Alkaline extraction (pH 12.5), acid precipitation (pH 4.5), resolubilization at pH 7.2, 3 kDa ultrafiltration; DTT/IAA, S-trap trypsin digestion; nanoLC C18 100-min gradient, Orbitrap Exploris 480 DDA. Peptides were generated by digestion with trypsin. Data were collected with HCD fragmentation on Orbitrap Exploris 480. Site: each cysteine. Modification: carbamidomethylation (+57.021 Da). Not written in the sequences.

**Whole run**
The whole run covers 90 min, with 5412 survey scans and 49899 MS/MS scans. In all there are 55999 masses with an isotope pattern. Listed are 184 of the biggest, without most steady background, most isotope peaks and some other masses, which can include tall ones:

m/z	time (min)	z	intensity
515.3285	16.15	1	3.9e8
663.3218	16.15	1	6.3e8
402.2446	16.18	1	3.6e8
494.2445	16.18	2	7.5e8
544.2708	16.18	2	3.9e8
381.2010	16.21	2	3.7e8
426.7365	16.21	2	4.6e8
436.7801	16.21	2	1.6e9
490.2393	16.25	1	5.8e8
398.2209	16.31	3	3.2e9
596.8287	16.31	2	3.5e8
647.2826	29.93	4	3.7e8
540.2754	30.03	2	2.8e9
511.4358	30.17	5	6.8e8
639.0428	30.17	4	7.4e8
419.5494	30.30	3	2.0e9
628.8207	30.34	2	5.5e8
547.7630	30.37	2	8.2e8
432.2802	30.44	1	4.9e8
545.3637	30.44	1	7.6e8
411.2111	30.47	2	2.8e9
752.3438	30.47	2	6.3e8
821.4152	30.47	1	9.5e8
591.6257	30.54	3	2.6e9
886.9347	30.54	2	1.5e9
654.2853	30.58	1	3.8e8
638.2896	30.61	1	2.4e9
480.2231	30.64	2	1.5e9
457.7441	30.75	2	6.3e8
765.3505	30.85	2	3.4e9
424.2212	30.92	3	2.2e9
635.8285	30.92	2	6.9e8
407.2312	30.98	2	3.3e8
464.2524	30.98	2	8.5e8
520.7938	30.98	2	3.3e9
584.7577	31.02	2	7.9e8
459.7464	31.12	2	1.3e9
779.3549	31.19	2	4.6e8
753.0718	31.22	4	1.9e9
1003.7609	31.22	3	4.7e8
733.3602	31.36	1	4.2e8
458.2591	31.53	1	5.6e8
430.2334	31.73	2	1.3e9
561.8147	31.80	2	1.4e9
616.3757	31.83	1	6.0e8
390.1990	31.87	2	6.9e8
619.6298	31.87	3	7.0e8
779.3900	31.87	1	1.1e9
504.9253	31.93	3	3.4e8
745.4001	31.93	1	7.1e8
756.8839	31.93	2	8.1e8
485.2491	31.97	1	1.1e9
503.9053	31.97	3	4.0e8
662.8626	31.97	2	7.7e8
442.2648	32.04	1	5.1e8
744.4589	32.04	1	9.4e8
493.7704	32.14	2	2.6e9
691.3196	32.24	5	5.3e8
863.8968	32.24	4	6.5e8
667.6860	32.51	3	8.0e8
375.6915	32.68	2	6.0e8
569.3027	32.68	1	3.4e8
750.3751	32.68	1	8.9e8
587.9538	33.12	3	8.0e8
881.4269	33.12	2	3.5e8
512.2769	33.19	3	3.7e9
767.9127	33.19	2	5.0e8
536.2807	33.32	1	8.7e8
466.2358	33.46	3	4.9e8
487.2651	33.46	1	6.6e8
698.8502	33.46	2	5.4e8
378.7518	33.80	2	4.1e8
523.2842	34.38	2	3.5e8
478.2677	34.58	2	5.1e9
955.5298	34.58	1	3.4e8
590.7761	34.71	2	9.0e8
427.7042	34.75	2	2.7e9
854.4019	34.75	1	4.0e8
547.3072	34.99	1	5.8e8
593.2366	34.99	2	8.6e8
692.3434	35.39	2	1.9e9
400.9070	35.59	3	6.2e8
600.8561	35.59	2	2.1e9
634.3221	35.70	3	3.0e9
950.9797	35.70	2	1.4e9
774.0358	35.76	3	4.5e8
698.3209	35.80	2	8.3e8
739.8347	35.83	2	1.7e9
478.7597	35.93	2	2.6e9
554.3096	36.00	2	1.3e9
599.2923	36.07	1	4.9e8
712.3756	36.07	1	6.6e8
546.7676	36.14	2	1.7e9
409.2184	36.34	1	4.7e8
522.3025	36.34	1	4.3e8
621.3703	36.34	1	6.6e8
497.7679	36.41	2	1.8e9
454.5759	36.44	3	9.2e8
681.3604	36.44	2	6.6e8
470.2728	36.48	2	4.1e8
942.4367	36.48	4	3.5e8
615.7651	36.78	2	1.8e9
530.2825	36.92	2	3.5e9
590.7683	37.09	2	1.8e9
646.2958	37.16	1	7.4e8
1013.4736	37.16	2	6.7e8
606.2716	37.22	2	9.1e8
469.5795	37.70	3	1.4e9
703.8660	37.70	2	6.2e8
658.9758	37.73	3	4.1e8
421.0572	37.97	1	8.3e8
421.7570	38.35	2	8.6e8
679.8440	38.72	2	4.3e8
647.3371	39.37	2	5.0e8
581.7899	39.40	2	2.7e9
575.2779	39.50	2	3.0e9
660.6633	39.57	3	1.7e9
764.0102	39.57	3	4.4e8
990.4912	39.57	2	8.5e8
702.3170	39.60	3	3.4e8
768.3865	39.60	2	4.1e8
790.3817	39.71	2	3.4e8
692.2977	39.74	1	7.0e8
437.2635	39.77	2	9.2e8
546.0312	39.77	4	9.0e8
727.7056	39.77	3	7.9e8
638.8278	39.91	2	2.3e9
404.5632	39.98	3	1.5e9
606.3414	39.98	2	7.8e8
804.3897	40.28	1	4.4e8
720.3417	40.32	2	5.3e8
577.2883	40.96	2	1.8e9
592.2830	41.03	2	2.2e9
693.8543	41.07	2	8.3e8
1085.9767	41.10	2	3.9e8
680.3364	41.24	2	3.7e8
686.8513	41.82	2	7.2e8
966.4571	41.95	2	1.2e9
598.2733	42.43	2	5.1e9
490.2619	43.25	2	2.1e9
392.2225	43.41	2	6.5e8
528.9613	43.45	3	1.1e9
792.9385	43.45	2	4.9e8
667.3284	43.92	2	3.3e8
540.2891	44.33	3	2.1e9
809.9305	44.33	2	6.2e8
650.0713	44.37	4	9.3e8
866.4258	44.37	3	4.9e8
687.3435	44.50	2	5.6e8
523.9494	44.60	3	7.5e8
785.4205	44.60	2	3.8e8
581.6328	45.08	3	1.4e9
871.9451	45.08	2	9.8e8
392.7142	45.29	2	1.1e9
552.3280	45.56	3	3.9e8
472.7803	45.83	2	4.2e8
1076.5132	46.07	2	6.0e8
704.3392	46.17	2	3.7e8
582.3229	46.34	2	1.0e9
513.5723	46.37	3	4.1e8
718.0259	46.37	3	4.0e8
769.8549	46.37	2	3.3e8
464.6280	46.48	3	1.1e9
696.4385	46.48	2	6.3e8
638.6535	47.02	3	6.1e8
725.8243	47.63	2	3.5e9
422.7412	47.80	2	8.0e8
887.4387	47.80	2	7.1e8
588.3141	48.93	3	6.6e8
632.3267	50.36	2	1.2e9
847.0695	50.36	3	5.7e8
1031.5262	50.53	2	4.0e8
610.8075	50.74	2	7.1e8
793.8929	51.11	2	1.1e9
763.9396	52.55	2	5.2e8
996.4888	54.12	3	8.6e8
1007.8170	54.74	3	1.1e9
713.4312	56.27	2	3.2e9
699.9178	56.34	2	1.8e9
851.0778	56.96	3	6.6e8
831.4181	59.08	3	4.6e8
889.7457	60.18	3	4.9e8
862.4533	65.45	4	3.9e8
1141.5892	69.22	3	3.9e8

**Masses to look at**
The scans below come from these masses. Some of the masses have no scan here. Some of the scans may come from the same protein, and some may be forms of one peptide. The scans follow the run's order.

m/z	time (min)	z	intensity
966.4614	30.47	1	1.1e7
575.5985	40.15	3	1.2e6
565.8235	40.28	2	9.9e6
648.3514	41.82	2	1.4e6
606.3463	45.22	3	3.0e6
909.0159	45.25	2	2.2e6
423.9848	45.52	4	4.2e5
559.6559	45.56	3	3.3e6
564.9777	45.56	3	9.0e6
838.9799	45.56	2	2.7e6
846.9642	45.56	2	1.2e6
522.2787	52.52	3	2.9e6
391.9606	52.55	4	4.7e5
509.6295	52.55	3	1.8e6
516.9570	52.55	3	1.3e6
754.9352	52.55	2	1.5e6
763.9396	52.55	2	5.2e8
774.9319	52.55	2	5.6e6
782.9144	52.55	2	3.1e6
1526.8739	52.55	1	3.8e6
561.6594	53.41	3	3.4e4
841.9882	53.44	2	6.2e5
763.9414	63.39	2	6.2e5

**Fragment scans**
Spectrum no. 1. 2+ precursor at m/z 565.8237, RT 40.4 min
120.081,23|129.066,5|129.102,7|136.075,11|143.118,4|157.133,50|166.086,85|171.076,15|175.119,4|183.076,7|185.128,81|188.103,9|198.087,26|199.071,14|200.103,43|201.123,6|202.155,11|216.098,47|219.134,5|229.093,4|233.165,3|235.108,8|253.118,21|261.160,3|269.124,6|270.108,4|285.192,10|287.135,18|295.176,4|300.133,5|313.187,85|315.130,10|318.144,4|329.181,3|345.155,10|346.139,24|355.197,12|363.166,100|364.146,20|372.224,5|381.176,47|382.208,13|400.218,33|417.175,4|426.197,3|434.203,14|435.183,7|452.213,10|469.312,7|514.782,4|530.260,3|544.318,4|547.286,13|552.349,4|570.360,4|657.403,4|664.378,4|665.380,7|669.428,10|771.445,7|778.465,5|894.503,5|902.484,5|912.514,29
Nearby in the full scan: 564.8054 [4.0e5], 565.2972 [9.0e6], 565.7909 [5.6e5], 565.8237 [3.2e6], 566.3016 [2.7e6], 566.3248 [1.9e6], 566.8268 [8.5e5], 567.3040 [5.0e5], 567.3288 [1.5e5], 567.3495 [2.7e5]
Possible peptides:
1. KQIVTVEGGLS (70%)
Labelled peaks: 219.134 is y2, 469.312 is b4, 570.360 is b5, 669.428 is b6, 912.514 is b9, 201.123 is y2-H2O, 552.349 is b5-H2O, 894.503 is b9-H2O

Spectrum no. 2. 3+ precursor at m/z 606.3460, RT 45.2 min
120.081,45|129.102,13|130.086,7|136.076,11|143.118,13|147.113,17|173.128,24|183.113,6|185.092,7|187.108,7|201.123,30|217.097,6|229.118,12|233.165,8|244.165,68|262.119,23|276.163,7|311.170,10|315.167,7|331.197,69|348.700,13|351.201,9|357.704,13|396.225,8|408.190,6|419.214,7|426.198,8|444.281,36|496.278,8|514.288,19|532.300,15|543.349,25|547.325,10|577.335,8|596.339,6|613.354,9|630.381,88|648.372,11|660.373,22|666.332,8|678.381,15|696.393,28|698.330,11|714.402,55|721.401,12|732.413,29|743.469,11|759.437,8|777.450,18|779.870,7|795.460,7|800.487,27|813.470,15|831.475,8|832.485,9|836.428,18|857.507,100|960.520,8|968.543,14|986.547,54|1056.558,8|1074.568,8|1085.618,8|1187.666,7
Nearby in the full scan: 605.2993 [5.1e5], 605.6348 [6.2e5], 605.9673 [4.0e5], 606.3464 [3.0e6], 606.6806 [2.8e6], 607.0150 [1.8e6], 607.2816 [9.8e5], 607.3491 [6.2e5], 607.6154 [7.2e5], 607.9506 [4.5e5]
Possible peptides:
1. K[Hex]QIVTVEGGLSVISPK (90%)
Labelled peaks: 147.113 is y1, 244.165 is y2, 331.197 is y3, 444.281 is y4, 543.349 is y5, 630.381 is y6, 743.469 is y7, 800.487 is y8, 857.507 is y9, 986.547 is y10, 1085.618 is y11, 419.214 is b2, 532.300 is b3, 732.413 is b5, 831.475 is b6, 960.520 is b7, 1074.568 is b9, 129.102 is y1-H2O, 130.086 is y1-NH3, 968.543 is y10-H2O, 514.288 is b3-H2O, 613.354 is b4-H2O, 714.402 is b5-H2O, 357.704 is b5-H2O²⁺, 813.470 is b6-H2O, 1056.558 is b9-H2O, 173.128 is internal VT-CO, 183.113 is internal VT-H2O, 185.092 is internal SP, 187.108 is internal SV, 201.123 is internal VT, 229.118 is internal VE, 315.167 is internal GGLS, 832.485 is b6 13C

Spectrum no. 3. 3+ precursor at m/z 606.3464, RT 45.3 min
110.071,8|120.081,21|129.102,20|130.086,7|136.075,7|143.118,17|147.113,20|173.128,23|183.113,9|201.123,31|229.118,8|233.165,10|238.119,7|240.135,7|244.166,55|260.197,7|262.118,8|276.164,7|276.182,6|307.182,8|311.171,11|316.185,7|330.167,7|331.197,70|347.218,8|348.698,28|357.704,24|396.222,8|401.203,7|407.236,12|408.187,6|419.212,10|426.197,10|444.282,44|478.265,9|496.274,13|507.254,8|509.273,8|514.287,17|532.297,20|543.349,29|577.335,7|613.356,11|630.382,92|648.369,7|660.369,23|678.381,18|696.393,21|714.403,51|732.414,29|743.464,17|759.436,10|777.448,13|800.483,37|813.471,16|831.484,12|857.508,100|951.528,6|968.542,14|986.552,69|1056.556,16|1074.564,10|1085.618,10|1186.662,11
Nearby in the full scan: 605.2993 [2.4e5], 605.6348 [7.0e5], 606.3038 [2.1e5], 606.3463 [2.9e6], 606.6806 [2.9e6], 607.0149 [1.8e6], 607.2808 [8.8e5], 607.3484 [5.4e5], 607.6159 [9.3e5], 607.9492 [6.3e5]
Same precursor as scan 2 and at about the same time. Recurring here: that scan's y4, y5, y6, y7, y8, y9, y10 and y11.
Possible peptides:
1. K[Hex]QIVTVEGGLSVISPK (85%)
Labelled peaks: 147.113 is y1, 244.166 is y2, 331.197 is y3, 444.282 is y4, 543.349 is y5, 630.382 is y6, 743.464 is y7, 800.483 is y8, 857.508 is y9, 986.552 is y10, 1085.618 is y11, 1186.662 is y12, 419.212 is b2, 532.297 is b3, 316.185 is b4²⁺, 732.414 is b5, 831.484 is b6, 509.273 is b8²⁺, 1074.564 is b9, 129.102 is y1-H2O, 130.086 is y1-NH3, 968.542 is y10-H2O, 401.203 is b2-H2O, 514.287 is b3-H2O, 613.356 is b4-H2O, 307.182 is b4-H2O²⁺, 714.403 is b5-H2O, 357.704 is b5-H2O²⁺, 813.471 is b6-H2O, 407.236 is b6-H2O²⁺, 1056.556 is b9-H2O, 678.381 is b12-H2O²⁺, 173.128 is internal VT-CO, 183.113 is internal VT-H2O, 201.123 is internal VT, 229.118 is internal VE, 330.167 is internal TVE

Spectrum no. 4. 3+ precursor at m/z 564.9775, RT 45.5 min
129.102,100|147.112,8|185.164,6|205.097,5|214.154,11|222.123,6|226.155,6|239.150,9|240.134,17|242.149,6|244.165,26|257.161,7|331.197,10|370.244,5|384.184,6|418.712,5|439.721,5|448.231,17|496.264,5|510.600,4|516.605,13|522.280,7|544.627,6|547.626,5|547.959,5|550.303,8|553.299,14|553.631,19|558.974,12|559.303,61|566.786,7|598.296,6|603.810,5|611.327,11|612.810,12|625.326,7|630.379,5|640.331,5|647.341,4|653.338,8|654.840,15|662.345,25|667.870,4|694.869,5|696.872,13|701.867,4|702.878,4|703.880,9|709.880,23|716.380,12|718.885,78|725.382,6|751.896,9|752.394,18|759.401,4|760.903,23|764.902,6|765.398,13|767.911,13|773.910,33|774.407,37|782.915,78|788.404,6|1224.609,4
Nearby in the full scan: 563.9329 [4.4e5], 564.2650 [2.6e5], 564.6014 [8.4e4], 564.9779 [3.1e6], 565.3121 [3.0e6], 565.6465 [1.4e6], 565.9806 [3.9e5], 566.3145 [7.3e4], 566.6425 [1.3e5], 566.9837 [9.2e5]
Against scan 2, this peptide measures about 124.11 Da lighter. The peaks in common include scan 2's y1, y2, y3 and y6.
Possible peptides:
1. KQIVTVEGGLSVISPK plus a calcium ion in place of two protons (+37.947 Da), site not determined (90%)
Labelled peaks: 147.112 is y1, 244.165 is y2, 331.197 is y3, 630.379 is y6, 1224.609 is y12, 612.810 is y12²⁺, 662.345 is y13²⁺, 718.885 is y14²⁺, 782.915 is y15²⁺, 522.280 is y15³⁺, 257.161 is b2, 370.244 is b3, 418.712 is b7²⁺, 625.326 is b12²⁺, 725.382 is b14²⁺, 773.910 is b15²⁺, 129.102 is y1-H2O, 603.810 is y12-H2O²⁺, 653.338 is y13-H2O²⁺, 709.880 is y14-H2O²⁺, 774.407 is y15-NH3²⁺, 239.150 is b2-H2O, 240.134 is b2-NH3, 226.155 is b4-H2O²⁺, 566.786 is b11-H2O²⁺, 716.380 is b14-H2O²⁺, 764.902 is b15-H2O²⁺, 765.398 is b15-NH3²⁺, 558.974 is parent-H2O³⁺, 559.303 is parent-NH3³⁺, 214.154 is internal QI-CO, 242.149 is internal QI

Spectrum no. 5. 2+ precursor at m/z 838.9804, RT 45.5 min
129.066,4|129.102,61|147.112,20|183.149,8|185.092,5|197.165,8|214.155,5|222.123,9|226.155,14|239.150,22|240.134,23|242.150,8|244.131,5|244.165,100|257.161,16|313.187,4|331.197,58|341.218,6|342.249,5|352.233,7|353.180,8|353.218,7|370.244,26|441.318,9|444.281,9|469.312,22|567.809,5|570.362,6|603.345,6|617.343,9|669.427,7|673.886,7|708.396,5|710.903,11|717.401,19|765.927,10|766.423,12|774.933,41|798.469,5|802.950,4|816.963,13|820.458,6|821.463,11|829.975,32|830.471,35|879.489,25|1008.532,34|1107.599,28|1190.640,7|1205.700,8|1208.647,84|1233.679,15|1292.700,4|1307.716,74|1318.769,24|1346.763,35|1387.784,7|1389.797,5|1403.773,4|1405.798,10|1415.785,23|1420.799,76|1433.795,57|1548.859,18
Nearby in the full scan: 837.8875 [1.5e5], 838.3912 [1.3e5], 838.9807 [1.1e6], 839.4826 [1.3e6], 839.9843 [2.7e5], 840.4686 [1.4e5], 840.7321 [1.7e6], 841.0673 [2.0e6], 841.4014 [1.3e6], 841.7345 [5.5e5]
Compared with scan 4, this peptide measures about 15.96 Da lighter. Recurring here: scan 4's b2, b3, y1, y2 and y3. Shifted by that mass, divided by the ion's charge: that scan's b12²⁺ to 617.343, b14²⁺ to 717.401, b15²⁺ to 765.927, y12 to 1208.647, y14²⁺ to 710.903.
Possible peptides:
1. KQIVTVEGGLSVISPK + a sodium ion in place of a proton (+21.982 Da) (site open) (90%)
Labelled peaks: 147.112 is y1, 244.165 is y2, 331.197 is y3, 444.281 is y4, 1008.532 is y10, 1107.599 is y11, 1208.647 is y12, 1307.716 is y13, 1420.799 is y14, 710.903 is y14²⁺, 1548.859 is y15, 774.933 is y15²⁺, 257.161 is b2, 370.244 is b3, 469.312 is b4, 570.362 is b5, 669.427 is b6, 820.458 is b7, 567.809 is b11²⁺, 1233.679 is b12, 617.343 is b12²⁺, 1346.763 is b13, 673.886 is b13²⁺, 1433.795 is b14, 717.401 is b14²⁺, 765.927 is b15²⁺, 129.102 is y1-H2O, 226.155 is y2-H2O, 313.187 is y3-H2O, 1190.640 is y12-H2O, 1403.773 is y14-NH3, 766.423 is y15-NH3²⁺, 239.150 is b2-H2O, 240.134 is b2-NH3, 352.233 is b3-H2O, 353.218 is b3-NH3, 1415.785 is b14-H2O, 708.396 is b14-H2O²⁺, 342.249 is a3, 441.318 is a4, 1318.769 is a13, 1405.798 is a14, 829.975 is parent-H2O²⁺, 830.471 is parent-NH3²⁺, 185.092 is internal SP, 214.155 is internal QI-CO, 242.150 is internal QI, 341.218 is internal QIV

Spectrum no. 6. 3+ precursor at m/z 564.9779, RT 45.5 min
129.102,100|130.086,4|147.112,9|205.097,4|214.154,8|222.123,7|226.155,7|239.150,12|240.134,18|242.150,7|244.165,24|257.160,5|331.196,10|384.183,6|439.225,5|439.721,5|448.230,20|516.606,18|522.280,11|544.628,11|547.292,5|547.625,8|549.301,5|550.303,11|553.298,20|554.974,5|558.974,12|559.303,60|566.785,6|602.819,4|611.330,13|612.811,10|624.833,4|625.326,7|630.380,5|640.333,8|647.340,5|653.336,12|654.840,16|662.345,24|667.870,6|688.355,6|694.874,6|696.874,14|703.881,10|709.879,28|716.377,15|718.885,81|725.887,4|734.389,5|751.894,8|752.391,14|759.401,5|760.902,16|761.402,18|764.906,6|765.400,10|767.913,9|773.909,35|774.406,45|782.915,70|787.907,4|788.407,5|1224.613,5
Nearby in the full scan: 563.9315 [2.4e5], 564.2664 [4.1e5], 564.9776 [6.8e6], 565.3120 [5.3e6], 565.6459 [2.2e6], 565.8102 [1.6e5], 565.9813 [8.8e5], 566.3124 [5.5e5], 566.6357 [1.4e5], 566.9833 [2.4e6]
Same precursor as scan 4 and at about the same time. Shared peaks include scan 4's y3, y6, y12, y12²⁺, y13²⁺, y14²⁺, y15²⁺ and y15³⁺.
Possible peptides:
1. KQIVTVEGGLSVISPK with a calcium ion in place of two protons (+37.947 Da); the site is not settled (90%)
Labelled peaks: 147.112 is y1, 244.165 is y2, 331.196 is y3, 630.380 is y6, 1224.613 is y12, 612.811 is y12²⁺, 662.345 is y13²⁺, 718.885 is y14²⁺, 782.915 is y15²⁺, 522.280 is y15³⁺, 257.160 is b2, 625.326 is b12²⁺, 773.909 is b15²⁺, 129.102 is y1-H2O, 130.086 is y1-NH3, 653.336 is y13-H2O²⁺, 709.879 is y14-H2O²⁺, 774.406 is y15-NH3²⁺, 239.150 is b2-H2O, 240.134 is b2-NH3, 226.155 is b4-H2O²⁺, 566.785 is b11-H2O²⁺, 716.377 is b14-H2O²⁺, 764.906 is b15-H2O²⁺, 765.400 is b15-NH3²⁺, 558.974 is parent-H2O³⁺, 559.303 is parent-NH3³⁺, 214.154 is internal QI-CO, 242.150 is internal QI

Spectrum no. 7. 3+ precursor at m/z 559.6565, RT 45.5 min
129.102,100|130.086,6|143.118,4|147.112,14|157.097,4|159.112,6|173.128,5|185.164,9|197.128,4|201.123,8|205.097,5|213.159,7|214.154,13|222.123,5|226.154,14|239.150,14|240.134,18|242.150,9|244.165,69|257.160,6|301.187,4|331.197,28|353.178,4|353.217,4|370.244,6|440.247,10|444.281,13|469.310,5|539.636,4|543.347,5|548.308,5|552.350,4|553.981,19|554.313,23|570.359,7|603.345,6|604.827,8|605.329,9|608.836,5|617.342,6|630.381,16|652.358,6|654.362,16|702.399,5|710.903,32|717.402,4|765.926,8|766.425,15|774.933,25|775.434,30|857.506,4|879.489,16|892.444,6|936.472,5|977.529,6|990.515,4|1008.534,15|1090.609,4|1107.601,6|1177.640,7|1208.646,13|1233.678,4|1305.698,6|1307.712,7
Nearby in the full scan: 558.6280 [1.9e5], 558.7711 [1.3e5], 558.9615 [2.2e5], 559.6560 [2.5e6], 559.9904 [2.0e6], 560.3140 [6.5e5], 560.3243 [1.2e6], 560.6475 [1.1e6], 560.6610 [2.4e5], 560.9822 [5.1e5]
Same neutral mass as scan 5, in a different charge state and at about the same time. The peaks in common include scan 5's y3, y4, y10, y11, y12, y13, y14²⁺ and y15²⁺.
Possible peptides:
1. KQIVTVEGGLSVISPK + a sodium ion in place of a proton (+21.982 Da) (site open) (90%)
Labelled peaks: 147.112 is y1, 244.165 is y2, 331.197 is y3, 444.281 is y4, 543.347 is y5, 630.381 is y6, 857.506 is y9, 1008.534 is y10, 1107.601 is y11, 1208.646 is y12, 604.827 is y12²⁺, 1307.712 is y13, 654.362 is y13²⁺, 710.903 is y14²⁺, 774.933 is y15²⁺, 257.160 is b2, 370.244 is b3, 469.310 is b4, 570.359 is b5, 1233.678 is b12, 617.342 is b12²⁺, 717.402 is b14²⁺, 765.926 is b15²⁺, 129.102 is y1-H2O, 130.086 is y1-NH3, 157.097 is y3-H2O²⁺, 990.515 is y10-H2O, 766.425 is y15-NH3²⁺, 239.150 is b2-H2O, 240.134 is b2-NH3, 353.217 is b3-NH3, 226.154 is b4-H2O²⁺, 552.350 is b5-H2O, 608.836 is b12-NH3²⁺, 553.981 is parent-NH3³⁺, 173.128 is internal VT-CO, 185.164 is internal IV-CO, 201.123 is internal VT, 213.159 is internal IV, 214.154 is internal QI-CO, 242.150 is internal QI, 554.313 is parent-NH3³⁺ 13C, 605.329 is y12²⁺ 13C, 775.434 is y15²⁺ 13C

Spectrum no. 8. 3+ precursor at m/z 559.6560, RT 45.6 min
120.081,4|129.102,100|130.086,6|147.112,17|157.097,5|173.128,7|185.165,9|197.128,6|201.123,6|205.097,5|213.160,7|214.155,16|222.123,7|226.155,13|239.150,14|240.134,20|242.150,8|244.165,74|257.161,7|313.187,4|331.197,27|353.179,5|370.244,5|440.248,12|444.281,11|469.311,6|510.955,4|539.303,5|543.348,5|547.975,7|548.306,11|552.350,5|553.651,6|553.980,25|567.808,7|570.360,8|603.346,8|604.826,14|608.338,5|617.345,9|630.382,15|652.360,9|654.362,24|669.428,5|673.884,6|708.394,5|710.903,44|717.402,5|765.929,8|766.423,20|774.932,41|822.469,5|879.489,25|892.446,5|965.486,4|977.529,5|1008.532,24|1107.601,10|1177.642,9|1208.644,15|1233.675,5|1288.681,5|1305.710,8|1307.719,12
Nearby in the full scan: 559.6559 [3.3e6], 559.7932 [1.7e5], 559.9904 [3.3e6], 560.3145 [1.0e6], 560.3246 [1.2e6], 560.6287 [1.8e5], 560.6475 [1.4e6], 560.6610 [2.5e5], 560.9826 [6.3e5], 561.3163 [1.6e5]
The same neutral mass and time as scan 5, whose y3, y4, y10, y11, y12, y13, y14²⁺ and y15²⁺ recur. So it is probably the same peptide, although on its own this scan gives no match.
Possible peptides: unknown

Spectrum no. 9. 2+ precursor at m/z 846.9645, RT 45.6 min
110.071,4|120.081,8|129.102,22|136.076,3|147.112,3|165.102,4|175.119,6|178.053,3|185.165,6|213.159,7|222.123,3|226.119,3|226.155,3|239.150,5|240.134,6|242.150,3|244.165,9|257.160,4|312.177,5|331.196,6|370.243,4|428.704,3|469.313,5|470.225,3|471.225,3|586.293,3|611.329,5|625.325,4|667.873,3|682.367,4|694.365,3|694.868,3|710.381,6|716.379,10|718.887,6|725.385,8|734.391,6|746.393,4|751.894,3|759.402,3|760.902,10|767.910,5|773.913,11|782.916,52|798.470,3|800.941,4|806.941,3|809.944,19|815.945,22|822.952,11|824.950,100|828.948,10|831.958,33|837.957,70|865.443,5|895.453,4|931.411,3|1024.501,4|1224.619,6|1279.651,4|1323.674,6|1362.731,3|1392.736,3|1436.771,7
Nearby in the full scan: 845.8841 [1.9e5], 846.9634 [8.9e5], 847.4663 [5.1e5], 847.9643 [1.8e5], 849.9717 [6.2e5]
Same neutral mass and time as scan 4, whose b12²⁺, b14²⁺, b15²⁺, y2, y3, y12, y14²⁺ and y15²⁺ recur. So it is probably the same peptide, though this scan can't settle it alone.
Possible peptides: no confident match

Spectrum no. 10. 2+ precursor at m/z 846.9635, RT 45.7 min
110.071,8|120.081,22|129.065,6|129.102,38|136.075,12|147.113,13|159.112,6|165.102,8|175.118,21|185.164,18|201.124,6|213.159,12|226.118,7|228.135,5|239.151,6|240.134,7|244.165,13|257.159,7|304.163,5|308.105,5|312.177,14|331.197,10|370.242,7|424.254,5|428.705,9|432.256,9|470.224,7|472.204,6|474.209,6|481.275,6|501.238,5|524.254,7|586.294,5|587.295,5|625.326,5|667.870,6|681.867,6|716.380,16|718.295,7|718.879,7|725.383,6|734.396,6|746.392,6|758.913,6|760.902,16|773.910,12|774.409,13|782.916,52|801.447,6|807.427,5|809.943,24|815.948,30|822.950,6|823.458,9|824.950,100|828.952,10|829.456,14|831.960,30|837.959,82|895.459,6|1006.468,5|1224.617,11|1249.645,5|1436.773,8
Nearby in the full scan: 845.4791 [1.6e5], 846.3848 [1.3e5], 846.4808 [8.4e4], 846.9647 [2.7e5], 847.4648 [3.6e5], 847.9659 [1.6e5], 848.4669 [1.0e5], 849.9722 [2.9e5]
Same neutral mass as scan 6, in a different charge state and at about the same time. The peaks in common include scan 6's b12²⁺, b15²⁺, y1, y2, y3, y12, y14²⁺ and y15²⁺.
Possible peptides:
1. KQIVTVEGGLSVISPK with a calcium ion in place of two protons (+37.947 Da) (unlocalised) (90%)
Labelled peaks: 147.113 is y1, 244.165 is y2, 331.197 is y3, 1224.617 is y12, 1436.773 is y14, 718.879 is y14²⁺, 782.916 is y15²⁺, 257.159 is b2, 370.242 is b3, 1249.645 is b12, 625.326 is b12²⁺, 681.867 is b13²⁺, 725.383 is b14²⁺, 773.910 is b15²⁺, 129.102 is y1-H2O, 774.409 is y15-NH3²⁺, 239.151 is b2-H2O, 240.134 is b2-NH3, 716.380 is b14-H2O²⁺, 837.959 is parent-H2O²⁺, 228.135 is internal GGL

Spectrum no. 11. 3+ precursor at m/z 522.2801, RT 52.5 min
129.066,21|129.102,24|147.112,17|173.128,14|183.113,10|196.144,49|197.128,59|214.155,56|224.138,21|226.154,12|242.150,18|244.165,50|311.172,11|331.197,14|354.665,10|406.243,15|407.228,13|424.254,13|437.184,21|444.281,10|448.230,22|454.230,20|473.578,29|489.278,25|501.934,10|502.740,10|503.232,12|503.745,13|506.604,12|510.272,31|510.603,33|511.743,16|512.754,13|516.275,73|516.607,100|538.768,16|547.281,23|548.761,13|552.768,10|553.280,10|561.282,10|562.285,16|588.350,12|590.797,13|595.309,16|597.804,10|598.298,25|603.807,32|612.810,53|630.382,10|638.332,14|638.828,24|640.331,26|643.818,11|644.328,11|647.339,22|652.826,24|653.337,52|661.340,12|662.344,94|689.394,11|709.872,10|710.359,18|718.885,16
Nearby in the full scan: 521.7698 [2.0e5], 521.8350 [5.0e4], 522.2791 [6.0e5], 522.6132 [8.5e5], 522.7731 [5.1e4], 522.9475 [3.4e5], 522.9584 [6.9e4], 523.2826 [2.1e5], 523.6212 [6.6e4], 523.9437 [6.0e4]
Compared with scan 4, this peptide measures about 128.09 Da lighter. Shared peaks include scan 4's y1, y2, y3, y6, y12²⁺, y13²⁺ and y14²⁺. Moved by the same mass: that scan's b3 to 242.150 (b2 here).
Possible peptides:
1. QIVTVEGGLSVISPK with a calcium ion in place of two protons (+37.947 Da) (unlocalised) (90%)
Labelled peaks: 147.112 is y1, 244.165 is y2, 331.197 is y3, 444.281 is y4, 630.382 is y6, 512.754 is y10²⁺, 562.285 is y11²⁺, 612.810 is y12²⁺, 662.344 is y13²⁺, 718.885 is y14²⁺, 242.150 is b2, 129.102 is y1-H2O, 226.154 is y2-H2O, 503.745 is y10-H2O²⁺, 553.280 is y11-H2O²⁺, 603.807 is y12-H2O²⁺, 653.337 is y13-H2O²⁺, 224.138 is b2-H2O, 424.254 is b4-H2O, 214.155 is a2, 516.275 is parent-H2O³⁺, 516.607 is parent-NH3³⁺

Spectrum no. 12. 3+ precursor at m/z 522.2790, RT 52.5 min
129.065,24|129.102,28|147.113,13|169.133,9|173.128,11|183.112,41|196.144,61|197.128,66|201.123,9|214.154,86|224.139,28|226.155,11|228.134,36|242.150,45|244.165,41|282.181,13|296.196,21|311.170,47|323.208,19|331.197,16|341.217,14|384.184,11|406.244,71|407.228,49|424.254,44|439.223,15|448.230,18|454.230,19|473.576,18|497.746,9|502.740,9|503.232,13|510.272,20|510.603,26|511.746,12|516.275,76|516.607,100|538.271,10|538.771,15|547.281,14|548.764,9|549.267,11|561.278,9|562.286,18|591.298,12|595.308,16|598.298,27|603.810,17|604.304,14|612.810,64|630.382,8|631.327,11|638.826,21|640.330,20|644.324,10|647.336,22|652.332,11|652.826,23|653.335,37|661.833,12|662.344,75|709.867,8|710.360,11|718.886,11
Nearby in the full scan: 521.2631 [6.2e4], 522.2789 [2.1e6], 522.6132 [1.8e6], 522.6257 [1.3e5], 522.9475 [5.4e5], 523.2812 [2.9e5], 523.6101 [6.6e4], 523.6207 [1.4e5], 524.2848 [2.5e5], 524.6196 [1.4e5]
The same precursor as scan 11 and at about the same time. Shared peaks include scan 11's y1, y2, y3, y6, y11²⁺, y12²⁺, y13²⁺ and y14²⁺.
Possible peptides:
1. QIVTVEGGLSVISPK with a calcium ion in place of two protons (+37.947 Da); the site is not settled (90%)
Labelled peaks: 147.113 is y1, 244.165 is y2, 331.197 is y3, 630.382 is y6, 562.286 is y11²⁺, 612.810 is y12²⁺, 662.344 is y13²⁺, 718.886 is y14²⁺, 242.150 is b2, 341.217 is b3, 129.102 is y1-H2O, 226.155 is y2-H2O, 603.810 is y12-H2O²⁺, 653.335 is y13-H2O²⁺, 224.139 is b2-H2O, 323.208 is b3-H2O, 424.254 is b4-H2O, 214.154 is a2, 516.275 is parent-H2O³⁺, 516.607 is parent-NH3³⁺, 173.128 is internal VT-CO, 183.112 is internal VT-H2O, 201.123 is internal VT, 228.134 is internal GGL

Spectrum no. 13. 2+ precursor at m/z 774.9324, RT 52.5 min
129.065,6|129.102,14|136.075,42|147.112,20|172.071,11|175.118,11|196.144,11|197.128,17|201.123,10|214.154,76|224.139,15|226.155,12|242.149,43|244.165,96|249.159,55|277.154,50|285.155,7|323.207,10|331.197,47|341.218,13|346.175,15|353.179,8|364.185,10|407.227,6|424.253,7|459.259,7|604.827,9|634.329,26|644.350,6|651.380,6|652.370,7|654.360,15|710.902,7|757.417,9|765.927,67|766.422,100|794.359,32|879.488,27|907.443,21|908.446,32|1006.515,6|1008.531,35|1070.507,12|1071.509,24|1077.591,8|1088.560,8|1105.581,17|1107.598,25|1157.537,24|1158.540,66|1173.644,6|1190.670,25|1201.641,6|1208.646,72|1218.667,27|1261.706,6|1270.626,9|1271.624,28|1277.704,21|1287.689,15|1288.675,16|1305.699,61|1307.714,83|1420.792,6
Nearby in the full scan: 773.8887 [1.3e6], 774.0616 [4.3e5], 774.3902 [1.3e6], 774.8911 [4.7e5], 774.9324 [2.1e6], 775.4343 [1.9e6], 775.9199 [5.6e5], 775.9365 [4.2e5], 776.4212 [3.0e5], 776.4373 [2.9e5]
Possible peptides: unidentified

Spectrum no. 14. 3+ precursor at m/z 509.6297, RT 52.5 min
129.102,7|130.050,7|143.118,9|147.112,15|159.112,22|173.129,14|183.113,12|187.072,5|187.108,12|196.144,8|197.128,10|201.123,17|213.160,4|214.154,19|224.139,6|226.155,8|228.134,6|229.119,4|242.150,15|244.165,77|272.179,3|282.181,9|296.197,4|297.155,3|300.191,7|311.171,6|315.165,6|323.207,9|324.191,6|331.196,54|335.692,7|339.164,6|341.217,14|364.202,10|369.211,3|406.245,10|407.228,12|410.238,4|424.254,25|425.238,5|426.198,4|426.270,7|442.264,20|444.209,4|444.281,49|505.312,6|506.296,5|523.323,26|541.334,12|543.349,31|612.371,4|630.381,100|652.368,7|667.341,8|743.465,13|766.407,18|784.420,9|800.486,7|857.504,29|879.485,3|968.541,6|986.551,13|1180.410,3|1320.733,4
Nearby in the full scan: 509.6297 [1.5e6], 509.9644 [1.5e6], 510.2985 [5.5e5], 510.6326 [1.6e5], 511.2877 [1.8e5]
Compared with scan 12, this peptide measures about 37.95 Da lighter. Shared peaks include scan 12's b2, b3, y1, y2, y3 and y6.
Possible peptides:
1. QIVTVEGGLSVISPK (99%)
Labelled peaks: 147.112 is y1, 244.165 is y2, 331.196 is y3, 444.281 is y4, 543.349 is y5, 272.179 is y5²⁺, 630.381 is y6, 743.465 is y7, 800.486 is y8, 857.504 is y9, 986.551 is y10, 242.150 is b2, 341.217 is b3, 442.264 is b4, 541.334 is b5, 784.420 is b8, 129.102 is y1-H2O, 226.155 is y2-H2O, 426.270 is y4-H2O, 612.371 is y6-H2O, 968.541 is y10-H2O, 224.139 is b2-H2O, 323.207 is b3-H2O, 324.191 is b3-NH3, 424.254 is b4-H2O, 425.238 is b4-NH3, 523.323 is b5-H2O, 652.368 is b6-H2O, 766.407 is b8-H2O, 879.485 is b9-H2O, 214.154 is a2, 159.112 is internal SV-CO, 173.129 is internal VT-CO, 183.113 is internal VT-H2O, 187.072 is internal EG, 187.108 is internal SV, 201.123 is internal VT, 213.160 is internal IV, 228.134 is internal GGL, 229.119 is internal VE, 282.181 is internal VTV-H2O, 300.191 is internal VTV, 315.165 is internal GGLS

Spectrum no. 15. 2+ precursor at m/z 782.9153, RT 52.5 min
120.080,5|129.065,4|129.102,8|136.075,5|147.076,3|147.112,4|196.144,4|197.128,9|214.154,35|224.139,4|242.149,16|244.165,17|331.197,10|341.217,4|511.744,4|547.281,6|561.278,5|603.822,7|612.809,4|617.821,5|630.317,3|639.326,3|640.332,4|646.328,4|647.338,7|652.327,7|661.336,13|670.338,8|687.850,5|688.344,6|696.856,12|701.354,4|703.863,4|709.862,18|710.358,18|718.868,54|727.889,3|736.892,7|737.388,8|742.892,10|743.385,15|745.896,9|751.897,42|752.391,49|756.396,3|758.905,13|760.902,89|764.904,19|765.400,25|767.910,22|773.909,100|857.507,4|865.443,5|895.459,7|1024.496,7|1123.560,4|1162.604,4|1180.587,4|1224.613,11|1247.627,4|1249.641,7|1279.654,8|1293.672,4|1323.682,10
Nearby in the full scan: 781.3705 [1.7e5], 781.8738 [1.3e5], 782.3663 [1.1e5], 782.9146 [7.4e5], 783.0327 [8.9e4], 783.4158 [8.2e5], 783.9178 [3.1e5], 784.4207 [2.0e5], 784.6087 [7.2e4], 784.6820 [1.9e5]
Same neutral mass as scan 12, at another charge and at about the same time. Recurring here: scan 12's b2, b3, y1, y2, y3 and y12²⁺.
Possible peptides:
1. QIVTVEGGLSVISPK with a calcium ion in place of two protons (+37.947 Da) (unlocalised) (75%)
Labelled peaks: 147.112 is y1, 244.165 is y2, 331.197 is y3, 857.507 is y9, 1024.496 is y10, 1123.560 is y11, 1224.613 is y12, 612.809 is y12²⁺, 1323.682 is y13, 242.149 is b2, 341.217 is b3, 129.102 is y1-H2O, 224.139 is b2-H2O, 214.154 is a2, 773.909 is parent-H2O²⁺

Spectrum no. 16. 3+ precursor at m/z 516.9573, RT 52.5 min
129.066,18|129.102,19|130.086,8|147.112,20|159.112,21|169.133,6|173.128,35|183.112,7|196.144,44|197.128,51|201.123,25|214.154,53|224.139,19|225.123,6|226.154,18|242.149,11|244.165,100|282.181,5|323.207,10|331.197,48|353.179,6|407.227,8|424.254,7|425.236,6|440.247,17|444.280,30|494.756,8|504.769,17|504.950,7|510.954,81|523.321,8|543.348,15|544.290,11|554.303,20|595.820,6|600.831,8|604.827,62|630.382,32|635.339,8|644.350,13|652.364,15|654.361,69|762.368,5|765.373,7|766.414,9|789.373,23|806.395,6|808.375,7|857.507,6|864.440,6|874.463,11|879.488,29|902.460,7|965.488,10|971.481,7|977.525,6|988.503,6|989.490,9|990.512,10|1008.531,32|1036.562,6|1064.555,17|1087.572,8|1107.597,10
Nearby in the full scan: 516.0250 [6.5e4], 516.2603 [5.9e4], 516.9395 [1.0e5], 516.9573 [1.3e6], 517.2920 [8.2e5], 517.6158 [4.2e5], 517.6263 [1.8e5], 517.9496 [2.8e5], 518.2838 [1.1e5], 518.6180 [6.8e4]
Relative to scan 14, the neutral mass is about 21.98 Da heavier. Recurring here: scan 14's b2, y1, y2, y3, y4, y5, y6 and y9. Shifted by that mass: scan 14's b8 to 806.395, y10 to 1008.531.
Possible peptides:
1. QIVTVEGGLSVISPK with a sodium ion in place of a proton (+21.982 Da) (unlocalised) (90%)
Labelled peaks: 147.112 is y1, 244.165 is y2, 331.197 is y3, 444.280 is y4, 543.348 is y5, 630.382 is y6, 857.507 is y9, 1008.531 is y10, 504.769 is y10²⁺, 1107.597 is y11, 554.303 is y11²⁺, 604.827 is y12²⁺, 654.361 is y13²⁺, 242.149 is b2, 806.395 is b8, 129.102 is y1-H2O, 130.086 is y1-NH3, 226.154 is y2-H2O, 990.512 is y10-H2O, 595.820 is y12-H2O²⁺, 224.139 is b2-H2O, 225.123 is b2-NH3, 323.207 is b3-H2O, 424.254 is b4-H2O, 425.236 is b4-NH3, 523.321 is b5-H2O, 789.373 is b8-NH3, 902.460 is b9-NH3, 988.503 is b10-H2O, 989.490 is b10-NH3, 1087.572 is b11-H2O, 214.154 is a2, 510.954 is parent-H2O³⁺, 173.128 is internal VT-CO, 183.112 is internal VT-H2O, 201.123 is internal VT

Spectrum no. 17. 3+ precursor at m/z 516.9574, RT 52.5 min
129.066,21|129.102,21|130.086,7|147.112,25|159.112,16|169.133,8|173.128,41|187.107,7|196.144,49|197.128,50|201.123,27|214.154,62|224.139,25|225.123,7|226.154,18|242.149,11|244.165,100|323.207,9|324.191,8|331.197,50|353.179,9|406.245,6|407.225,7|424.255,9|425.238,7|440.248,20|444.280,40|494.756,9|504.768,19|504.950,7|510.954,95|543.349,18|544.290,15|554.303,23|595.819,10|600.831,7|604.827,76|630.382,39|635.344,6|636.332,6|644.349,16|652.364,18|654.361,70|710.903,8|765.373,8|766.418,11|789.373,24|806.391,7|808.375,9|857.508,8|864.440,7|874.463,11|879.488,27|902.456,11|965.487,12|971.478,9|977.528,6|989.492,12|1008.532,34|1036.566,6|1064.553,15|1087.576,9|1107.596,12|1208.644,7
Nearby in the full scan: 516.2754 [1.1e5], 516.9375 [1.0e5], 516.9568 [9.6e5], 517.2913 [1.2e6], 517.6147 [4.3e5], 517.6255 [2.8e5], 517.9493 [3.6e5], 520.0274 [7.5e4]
Same precursor as scan 16 and at about the same time. Recurring here: that scan's y6, y9, y10, y10²⁺, y11, y11²⁺, y12²⁺ and y13²⁺.
Possible peptides:
1. QIVTVEGGLSVISPK with a sodium ion in place of a proton (+21.982 Da) (unlocalised) (90%)
Labelled peaks: 147.112 is y1, 244.165 is y2, 331.197 is y3, 444.280 is y4, 543.349 is y5, 630.382 is y6, 857.508 is y9, 1008.532 is y10, 504.768 is y10²⁺, 1107.596 is y11, 554.303 is y11²⁺, 1208.644 is y12, 604.827 is y12²⁺, 654.361 is y13²⁺, 710.903 is y14²⁺, 242.149 is b2, 129.102 is y1-H2O, 130.086 is y1-NH3, 226.154 is y2-H2O, 595.819 is y12-H2O²⁺, 224.139 is b2-H2O, 225.123 is b2-NH3, 323.207 is b3-H2O, 324.191 is b3-NH3, 424.255 is b4-H2O, 425.238 is b4-NH3, 789.373 is b8-NH3, 902.456 is b9-NH3, 989.492 is b10-NH3, 1087.576 is b11-H2O, 214.154 is a2, 510.954 is parent-H2O³⁺, 159.112 is internal SV-CO, 173.128 is internal VT-CO, 187.107 is internal SV, 201.123 is internal VT

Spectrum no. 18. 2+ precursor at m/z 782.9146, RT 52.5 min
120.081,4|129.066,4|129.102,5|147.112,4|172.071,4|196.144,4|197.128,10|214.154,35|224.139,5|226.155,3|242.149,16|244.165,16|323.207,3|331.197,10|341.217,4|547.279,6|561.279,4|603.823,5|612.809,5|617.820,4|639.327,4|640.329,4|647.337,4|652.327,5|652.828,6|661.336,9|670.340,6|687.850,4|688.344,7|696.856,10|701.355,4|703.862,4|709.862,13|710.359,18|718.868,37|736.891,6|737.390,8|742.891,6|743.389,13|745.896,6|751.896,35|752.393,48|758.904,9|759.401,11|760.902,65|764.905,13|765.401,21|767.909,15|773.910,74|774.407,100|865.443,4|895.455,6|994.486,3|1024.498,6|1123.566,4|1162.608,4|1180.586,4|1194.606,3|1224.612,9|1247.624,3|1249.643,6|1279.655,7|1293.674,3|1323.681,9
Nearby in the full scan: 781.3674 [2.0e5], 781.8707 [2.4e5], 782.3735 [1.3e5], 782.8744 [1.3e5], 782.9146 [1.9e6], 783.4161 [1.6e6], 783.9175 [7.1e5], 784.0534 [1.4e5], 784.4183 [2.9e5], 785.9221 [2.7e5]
Same neutral mass as scan 12, in a different charge state and at about the same time. The peaks in common include scan 12's b2, b3, y1, y2, y3 and y12²⁺.
Possible peptides:
1. QIVTVEGGLSVISPK plus a calcium ion in place of two protons (+37.947 Da), site not determined (75%)
Labelled peaks: 147.112 is y1, 244.165 is y2, 331.197 is y3, 1024.498 is y10, 1123.566 is y11, 1224.612 is y12, 612.809 is y12²⁺, 1323.681 is y13, 242.149 is b2, 341.217 is b3, 129.102 is y1-H2O, 226.155 is y2-H2O, 224.139 is b2-H2O, 323.207 is b3-H2O, 214.154 is a2, 773.910 is parent-H2O²⁺, 774.407 is parent-NH3²⁺

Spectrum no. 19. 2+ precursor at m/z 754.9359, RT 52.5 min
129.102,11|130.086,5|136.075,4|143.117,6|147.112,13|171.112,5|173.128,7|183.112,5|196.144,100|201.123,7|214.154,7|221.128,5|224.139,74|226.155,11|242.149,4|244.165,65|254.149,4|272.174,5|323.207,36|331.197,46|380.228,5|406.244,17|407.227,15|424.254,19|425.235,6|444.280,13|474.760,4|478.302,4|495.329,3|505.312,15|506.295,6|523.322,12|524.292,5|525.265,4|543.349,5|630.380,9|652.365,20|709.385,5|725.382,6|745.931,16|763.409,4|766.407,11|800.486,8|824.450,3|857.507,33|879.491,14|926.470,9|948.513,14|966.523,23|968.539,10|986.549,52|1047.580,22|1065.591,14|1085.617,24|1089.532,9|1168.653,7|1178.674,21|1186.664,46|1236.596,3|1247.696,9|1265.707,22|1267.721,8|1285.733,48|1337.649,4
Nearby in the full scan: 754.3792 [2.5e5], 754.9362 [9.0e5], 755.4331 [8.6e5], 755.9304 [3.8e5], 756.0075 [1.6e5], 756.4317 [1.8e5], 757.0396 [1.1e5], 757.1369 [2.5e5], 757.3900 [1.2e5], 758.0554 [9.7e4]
Possible peptides: not identified

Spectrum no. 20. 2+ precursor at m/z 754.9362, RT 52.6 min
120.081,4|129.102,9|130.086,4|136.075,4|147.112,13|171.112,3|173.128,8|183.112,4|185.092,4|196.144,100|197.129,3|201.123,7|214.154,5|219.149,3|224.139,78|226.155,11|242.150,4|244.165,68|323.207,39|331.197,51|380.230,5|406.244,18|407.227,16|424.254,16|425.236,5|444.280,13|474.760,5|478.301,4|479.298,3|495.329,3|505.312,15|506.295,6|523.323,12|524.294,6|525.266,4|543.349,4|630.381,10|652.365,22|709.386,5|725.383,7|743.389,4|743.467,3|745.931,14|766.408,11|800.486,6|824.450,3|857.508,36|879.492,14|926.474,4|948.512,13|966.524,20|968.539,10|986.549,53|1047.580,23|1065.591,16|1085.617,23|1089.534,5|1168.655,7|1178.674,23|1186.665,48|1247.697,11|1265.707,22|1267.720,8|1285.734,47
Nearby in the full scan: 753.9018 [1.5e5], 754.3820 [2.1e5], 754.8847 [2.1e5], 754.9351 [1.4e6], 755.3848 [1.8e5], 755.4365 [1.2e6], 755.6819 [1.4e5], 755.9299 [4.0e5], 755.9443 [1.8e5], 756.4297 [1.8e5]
Possible peptides: none found

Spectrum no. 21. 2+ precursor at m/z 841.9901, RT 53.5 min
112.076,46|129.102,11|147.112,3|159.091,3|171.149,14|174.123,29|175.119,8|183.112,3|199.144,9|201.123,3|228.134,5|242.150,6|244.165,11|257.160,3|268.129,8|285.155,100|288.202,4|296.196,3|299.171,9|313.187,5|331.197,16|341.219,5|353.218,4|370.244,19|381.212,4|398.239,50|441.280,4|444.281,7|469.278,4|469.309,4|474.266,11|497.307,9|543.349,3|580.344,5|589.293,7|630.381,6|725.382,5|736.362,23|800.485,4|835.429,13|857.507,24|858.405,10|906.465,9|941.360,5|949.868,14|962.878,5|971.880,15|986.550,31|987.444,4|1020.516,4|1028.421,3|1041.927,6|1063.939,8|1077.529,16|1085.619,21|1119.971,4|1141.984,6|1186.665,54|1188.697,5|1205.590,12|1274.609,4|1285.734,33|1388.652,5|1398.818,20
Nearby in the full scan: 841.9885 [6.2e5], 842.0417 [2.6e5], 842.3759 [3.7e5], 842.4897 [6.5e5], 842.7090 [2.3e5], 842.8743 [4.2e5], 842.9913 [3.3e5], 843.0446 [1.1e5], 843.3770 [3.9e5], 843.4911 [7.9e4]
Against scan 7, this peptide measures about 6.02 Da heavier. The peaks in common include that scan's y1, y2, y3, y4, y5, y6 and y9.
Possible peptides:
1. K[Formyl]QIVTVEGGLSVISPK (90%)
Labelled peaks: 147.112 is y1, 244.165 is y2, 331.197 is y3, 444.281 is y4, 543.349 is y5, 630.381 is y6, 800.485 is y8, 857.507 is y9, 986.550 is y10, 1085.619 is y11, 1186.665 is y12, 1285.734 is y13, 1398.818 is y14, 285.155 is b2, 398.239 is b3, 497.307 is b4, 313.187 is y3-H2O, 268.129 is b2-NH3, 381.212 is b3-NH3, 580.344 is b5-H2O, 129.102 is a1, 257.160 is a2, 370.244 is a3, 183.112 is internal VT-H2O, 201.123 is internal VT, 228.134 is internal GGL, 242.150 is internal QI, 341.219 is internal QIV

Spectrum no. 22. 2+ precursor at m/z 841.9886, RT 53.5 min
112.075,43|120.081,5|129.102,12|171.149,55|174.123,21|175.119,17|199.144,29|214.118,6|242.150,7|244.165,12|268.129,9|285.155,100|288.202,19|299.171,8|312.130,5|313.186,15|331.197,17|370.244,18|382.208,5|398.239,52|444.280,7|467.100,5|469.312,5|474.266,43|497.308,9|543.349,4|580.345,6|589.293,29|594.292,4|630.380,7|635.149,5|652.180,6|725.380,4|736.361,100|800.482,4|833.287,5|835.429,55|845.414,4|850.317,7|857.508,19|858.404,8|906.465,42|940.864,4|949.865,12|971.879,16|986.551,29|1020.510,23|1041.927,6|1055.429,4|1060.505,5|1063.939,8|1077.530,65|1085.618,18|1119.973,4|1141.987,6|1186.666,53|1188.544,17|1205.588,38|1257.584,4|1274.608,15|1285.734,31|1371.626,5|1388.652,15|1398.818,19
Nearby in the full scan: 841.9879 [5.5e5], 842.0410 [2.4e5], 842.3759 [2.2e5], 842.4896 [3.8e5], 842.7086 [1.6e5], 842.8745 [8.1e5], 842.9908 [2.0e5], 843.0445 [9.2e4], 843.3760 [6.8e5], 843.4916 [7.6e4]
The same precursor as scan 21 and at about the same time. Shared peaks include scan 21's y6, y8, y9, y10, y11, y12, y13 and y14.
Possible peptides:
1. K[Formyl]QIVTVEGGLSVISPK (90%)
Labelled peaks: 244.165 is y2, 331.197 is y3, 444.280 is y4, 543.349 is y5, 630.380 is y6, 800.482 is y8, 857.508 is y9, 986.551 is y10, 1085.618 is y11, 1186.666 is y12, 1285.734 is y13, 1398.818 is y14, 285.155 is b2, 398.239 is b3, 497.308 is b4, 313.186 is y3-H2O, 268.129 is b2-NH3, 580.345 is b5-H2O, 129.102 is a1, 370.244 is a3, 469.312 is a4

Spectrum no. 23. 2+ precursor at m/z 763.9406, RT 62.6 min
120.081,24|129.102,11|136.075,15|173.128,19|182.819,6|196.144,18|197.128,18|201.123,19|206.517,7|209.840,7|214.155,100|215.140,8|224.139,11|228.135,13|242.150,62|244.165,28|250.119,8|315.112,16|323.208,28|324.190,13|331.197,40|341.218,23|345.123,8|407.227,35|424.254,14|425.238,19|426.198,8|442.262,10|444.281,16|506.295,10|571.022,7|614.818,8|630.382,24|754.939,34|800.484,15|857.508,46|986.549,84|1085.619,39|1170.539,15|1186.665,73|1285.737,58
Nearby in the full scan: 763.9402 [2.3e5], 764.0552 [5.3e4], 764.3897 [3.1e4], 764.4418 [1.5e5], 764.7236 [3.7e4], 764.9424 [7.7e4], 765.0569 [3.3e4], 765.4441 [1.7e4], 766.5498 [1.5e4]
The same neutral mass as scan 14, at another charge, but 10 min later. The peaks in common include that scan's b4, y2, y3, y4, y6, y8, y9 and y10.
Possible peptides:
1. QIVTVEGGLSVISPK (99%)
Labelled peaks: 244.165 is y2, 331.197 is y3, 444.281 is y4, 630.382 is y6, 800.484 is y8, 857.508 is y9, 986.549 is y10, 1085.619 is y11, 1186.665 is y12, 1285.737 is y13, 242.150 is b2, 341.218 is b3, 442.262 is b4, 129.102 is y1-H2O, 224.139 is b2-H2O, 323.208 is b3-H2O, 324.190 is b3-NH3, 424.254 is b4-H2O, 425.238 is b4-NH3, 214.155 is a2, 754.939 is parent-H2O²⁺, 173.128 is internal VT-CO, 201.123 is internal VT, 228.135 is internal GGL

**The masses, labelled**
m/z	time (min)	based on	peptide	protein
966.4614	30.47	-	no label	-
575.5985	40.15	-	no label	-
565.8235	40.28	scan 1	KQIVTVEGGLS (uncertain)	GY4 (or a close relative), if the peptide is right
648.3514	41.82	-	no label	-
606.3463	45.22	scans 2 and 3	K[Hex]QIVTVEGGLSVISPK	GY4 (or a close relative)
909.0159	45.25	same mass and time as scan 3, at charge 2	K[Hex]QIVTVEGGLSVISPK	GY4 (or a close relative)
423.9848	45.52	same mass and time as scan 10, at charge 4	KQIVTVEGGLSVISPK with a calcium ion in place of two protons (+37.947 Da); the site is not settled	GY4 (or a close relative)
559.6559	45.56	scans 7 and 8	KQIVTVEGGLSVISPK and a sodium ion in place of a proton (+21.982 Da), position not fixed by the fragments	GY4 (or a close relative)
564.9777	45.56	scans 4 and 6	KQIVTVEGGLSVISPK plus a calcium ion in place of two protons (+37.947 Da), site not determined	GY4 (or a close relative)
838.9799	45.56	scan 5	KQIVTVEGGLSVISPK with a sodium ion in place of a proton (+21.982 Da); the site is not settled	GY4 (or a close relative)
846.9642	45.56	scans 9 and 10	KQIVTVEGGLSVISPK + a calcium ion in place of two protons (+37.947 Da) (site open)	GY4 (or a close relative)
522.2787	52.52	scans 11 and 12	QIVTVEGGLSVISPK, carrying a calcium ion in place of two protons (+37.947 Da) at an undetermined site	GY4 (or a close relative)
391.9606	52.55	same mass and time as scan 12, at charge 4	QIVTVEGGLSVISPK + a calcium ion in place of two protons (+37.947 Da) (site open)	GY4 (or a close relative)
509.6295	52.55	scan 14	QIVTVEGGLSVISPK	GY4 (or a close relative)
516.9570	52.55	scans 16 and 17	QIVTVEGGLSVISPK, carrying a sodium ion in place of a proton (+21.982 Da) at an undetermined site	GY4 (or a close relative)
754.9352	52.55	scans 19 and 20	no label	-
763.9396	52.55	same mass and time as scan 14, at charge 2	QIVTVEGGLSVISPK	GY4 (or a close relative)
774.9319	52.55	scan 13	no label	-
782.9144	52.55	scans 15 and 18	QIVTVEGGLSVISPK, carrying a calcium ion in place of two protons (+37.947 Da) at an undetermined site (uncertain)	GY4 (or a close relative), if the peptide is right
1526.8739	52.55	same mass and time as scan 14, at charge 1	QIVTVEGGLSVISPK	GY4 (or a close relative)
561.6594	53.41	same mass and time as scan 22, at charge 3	K[Formyl]QIVTVEGGLSVISPK	GY4 (or a close relative)
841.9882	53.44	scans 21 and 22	K[Formyl]QIVTVEGGLSVISPK	GY4 (or a close relative)
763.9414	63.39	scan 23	QIVTVEGGLSVISPK	GY4 (or a close relative)

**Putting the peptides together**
- Scans 2, 3, 4, 5, 6, 7, 10, 11, 12, 14, 16, 17, 21, 22 and 23: 2 peptides of Glycinin G4 (GY4, P02858). These scans cover residues 260-275 of its 563 residues. Each could also come from a close relative. Scans 1, 15 and 18 may belong here too.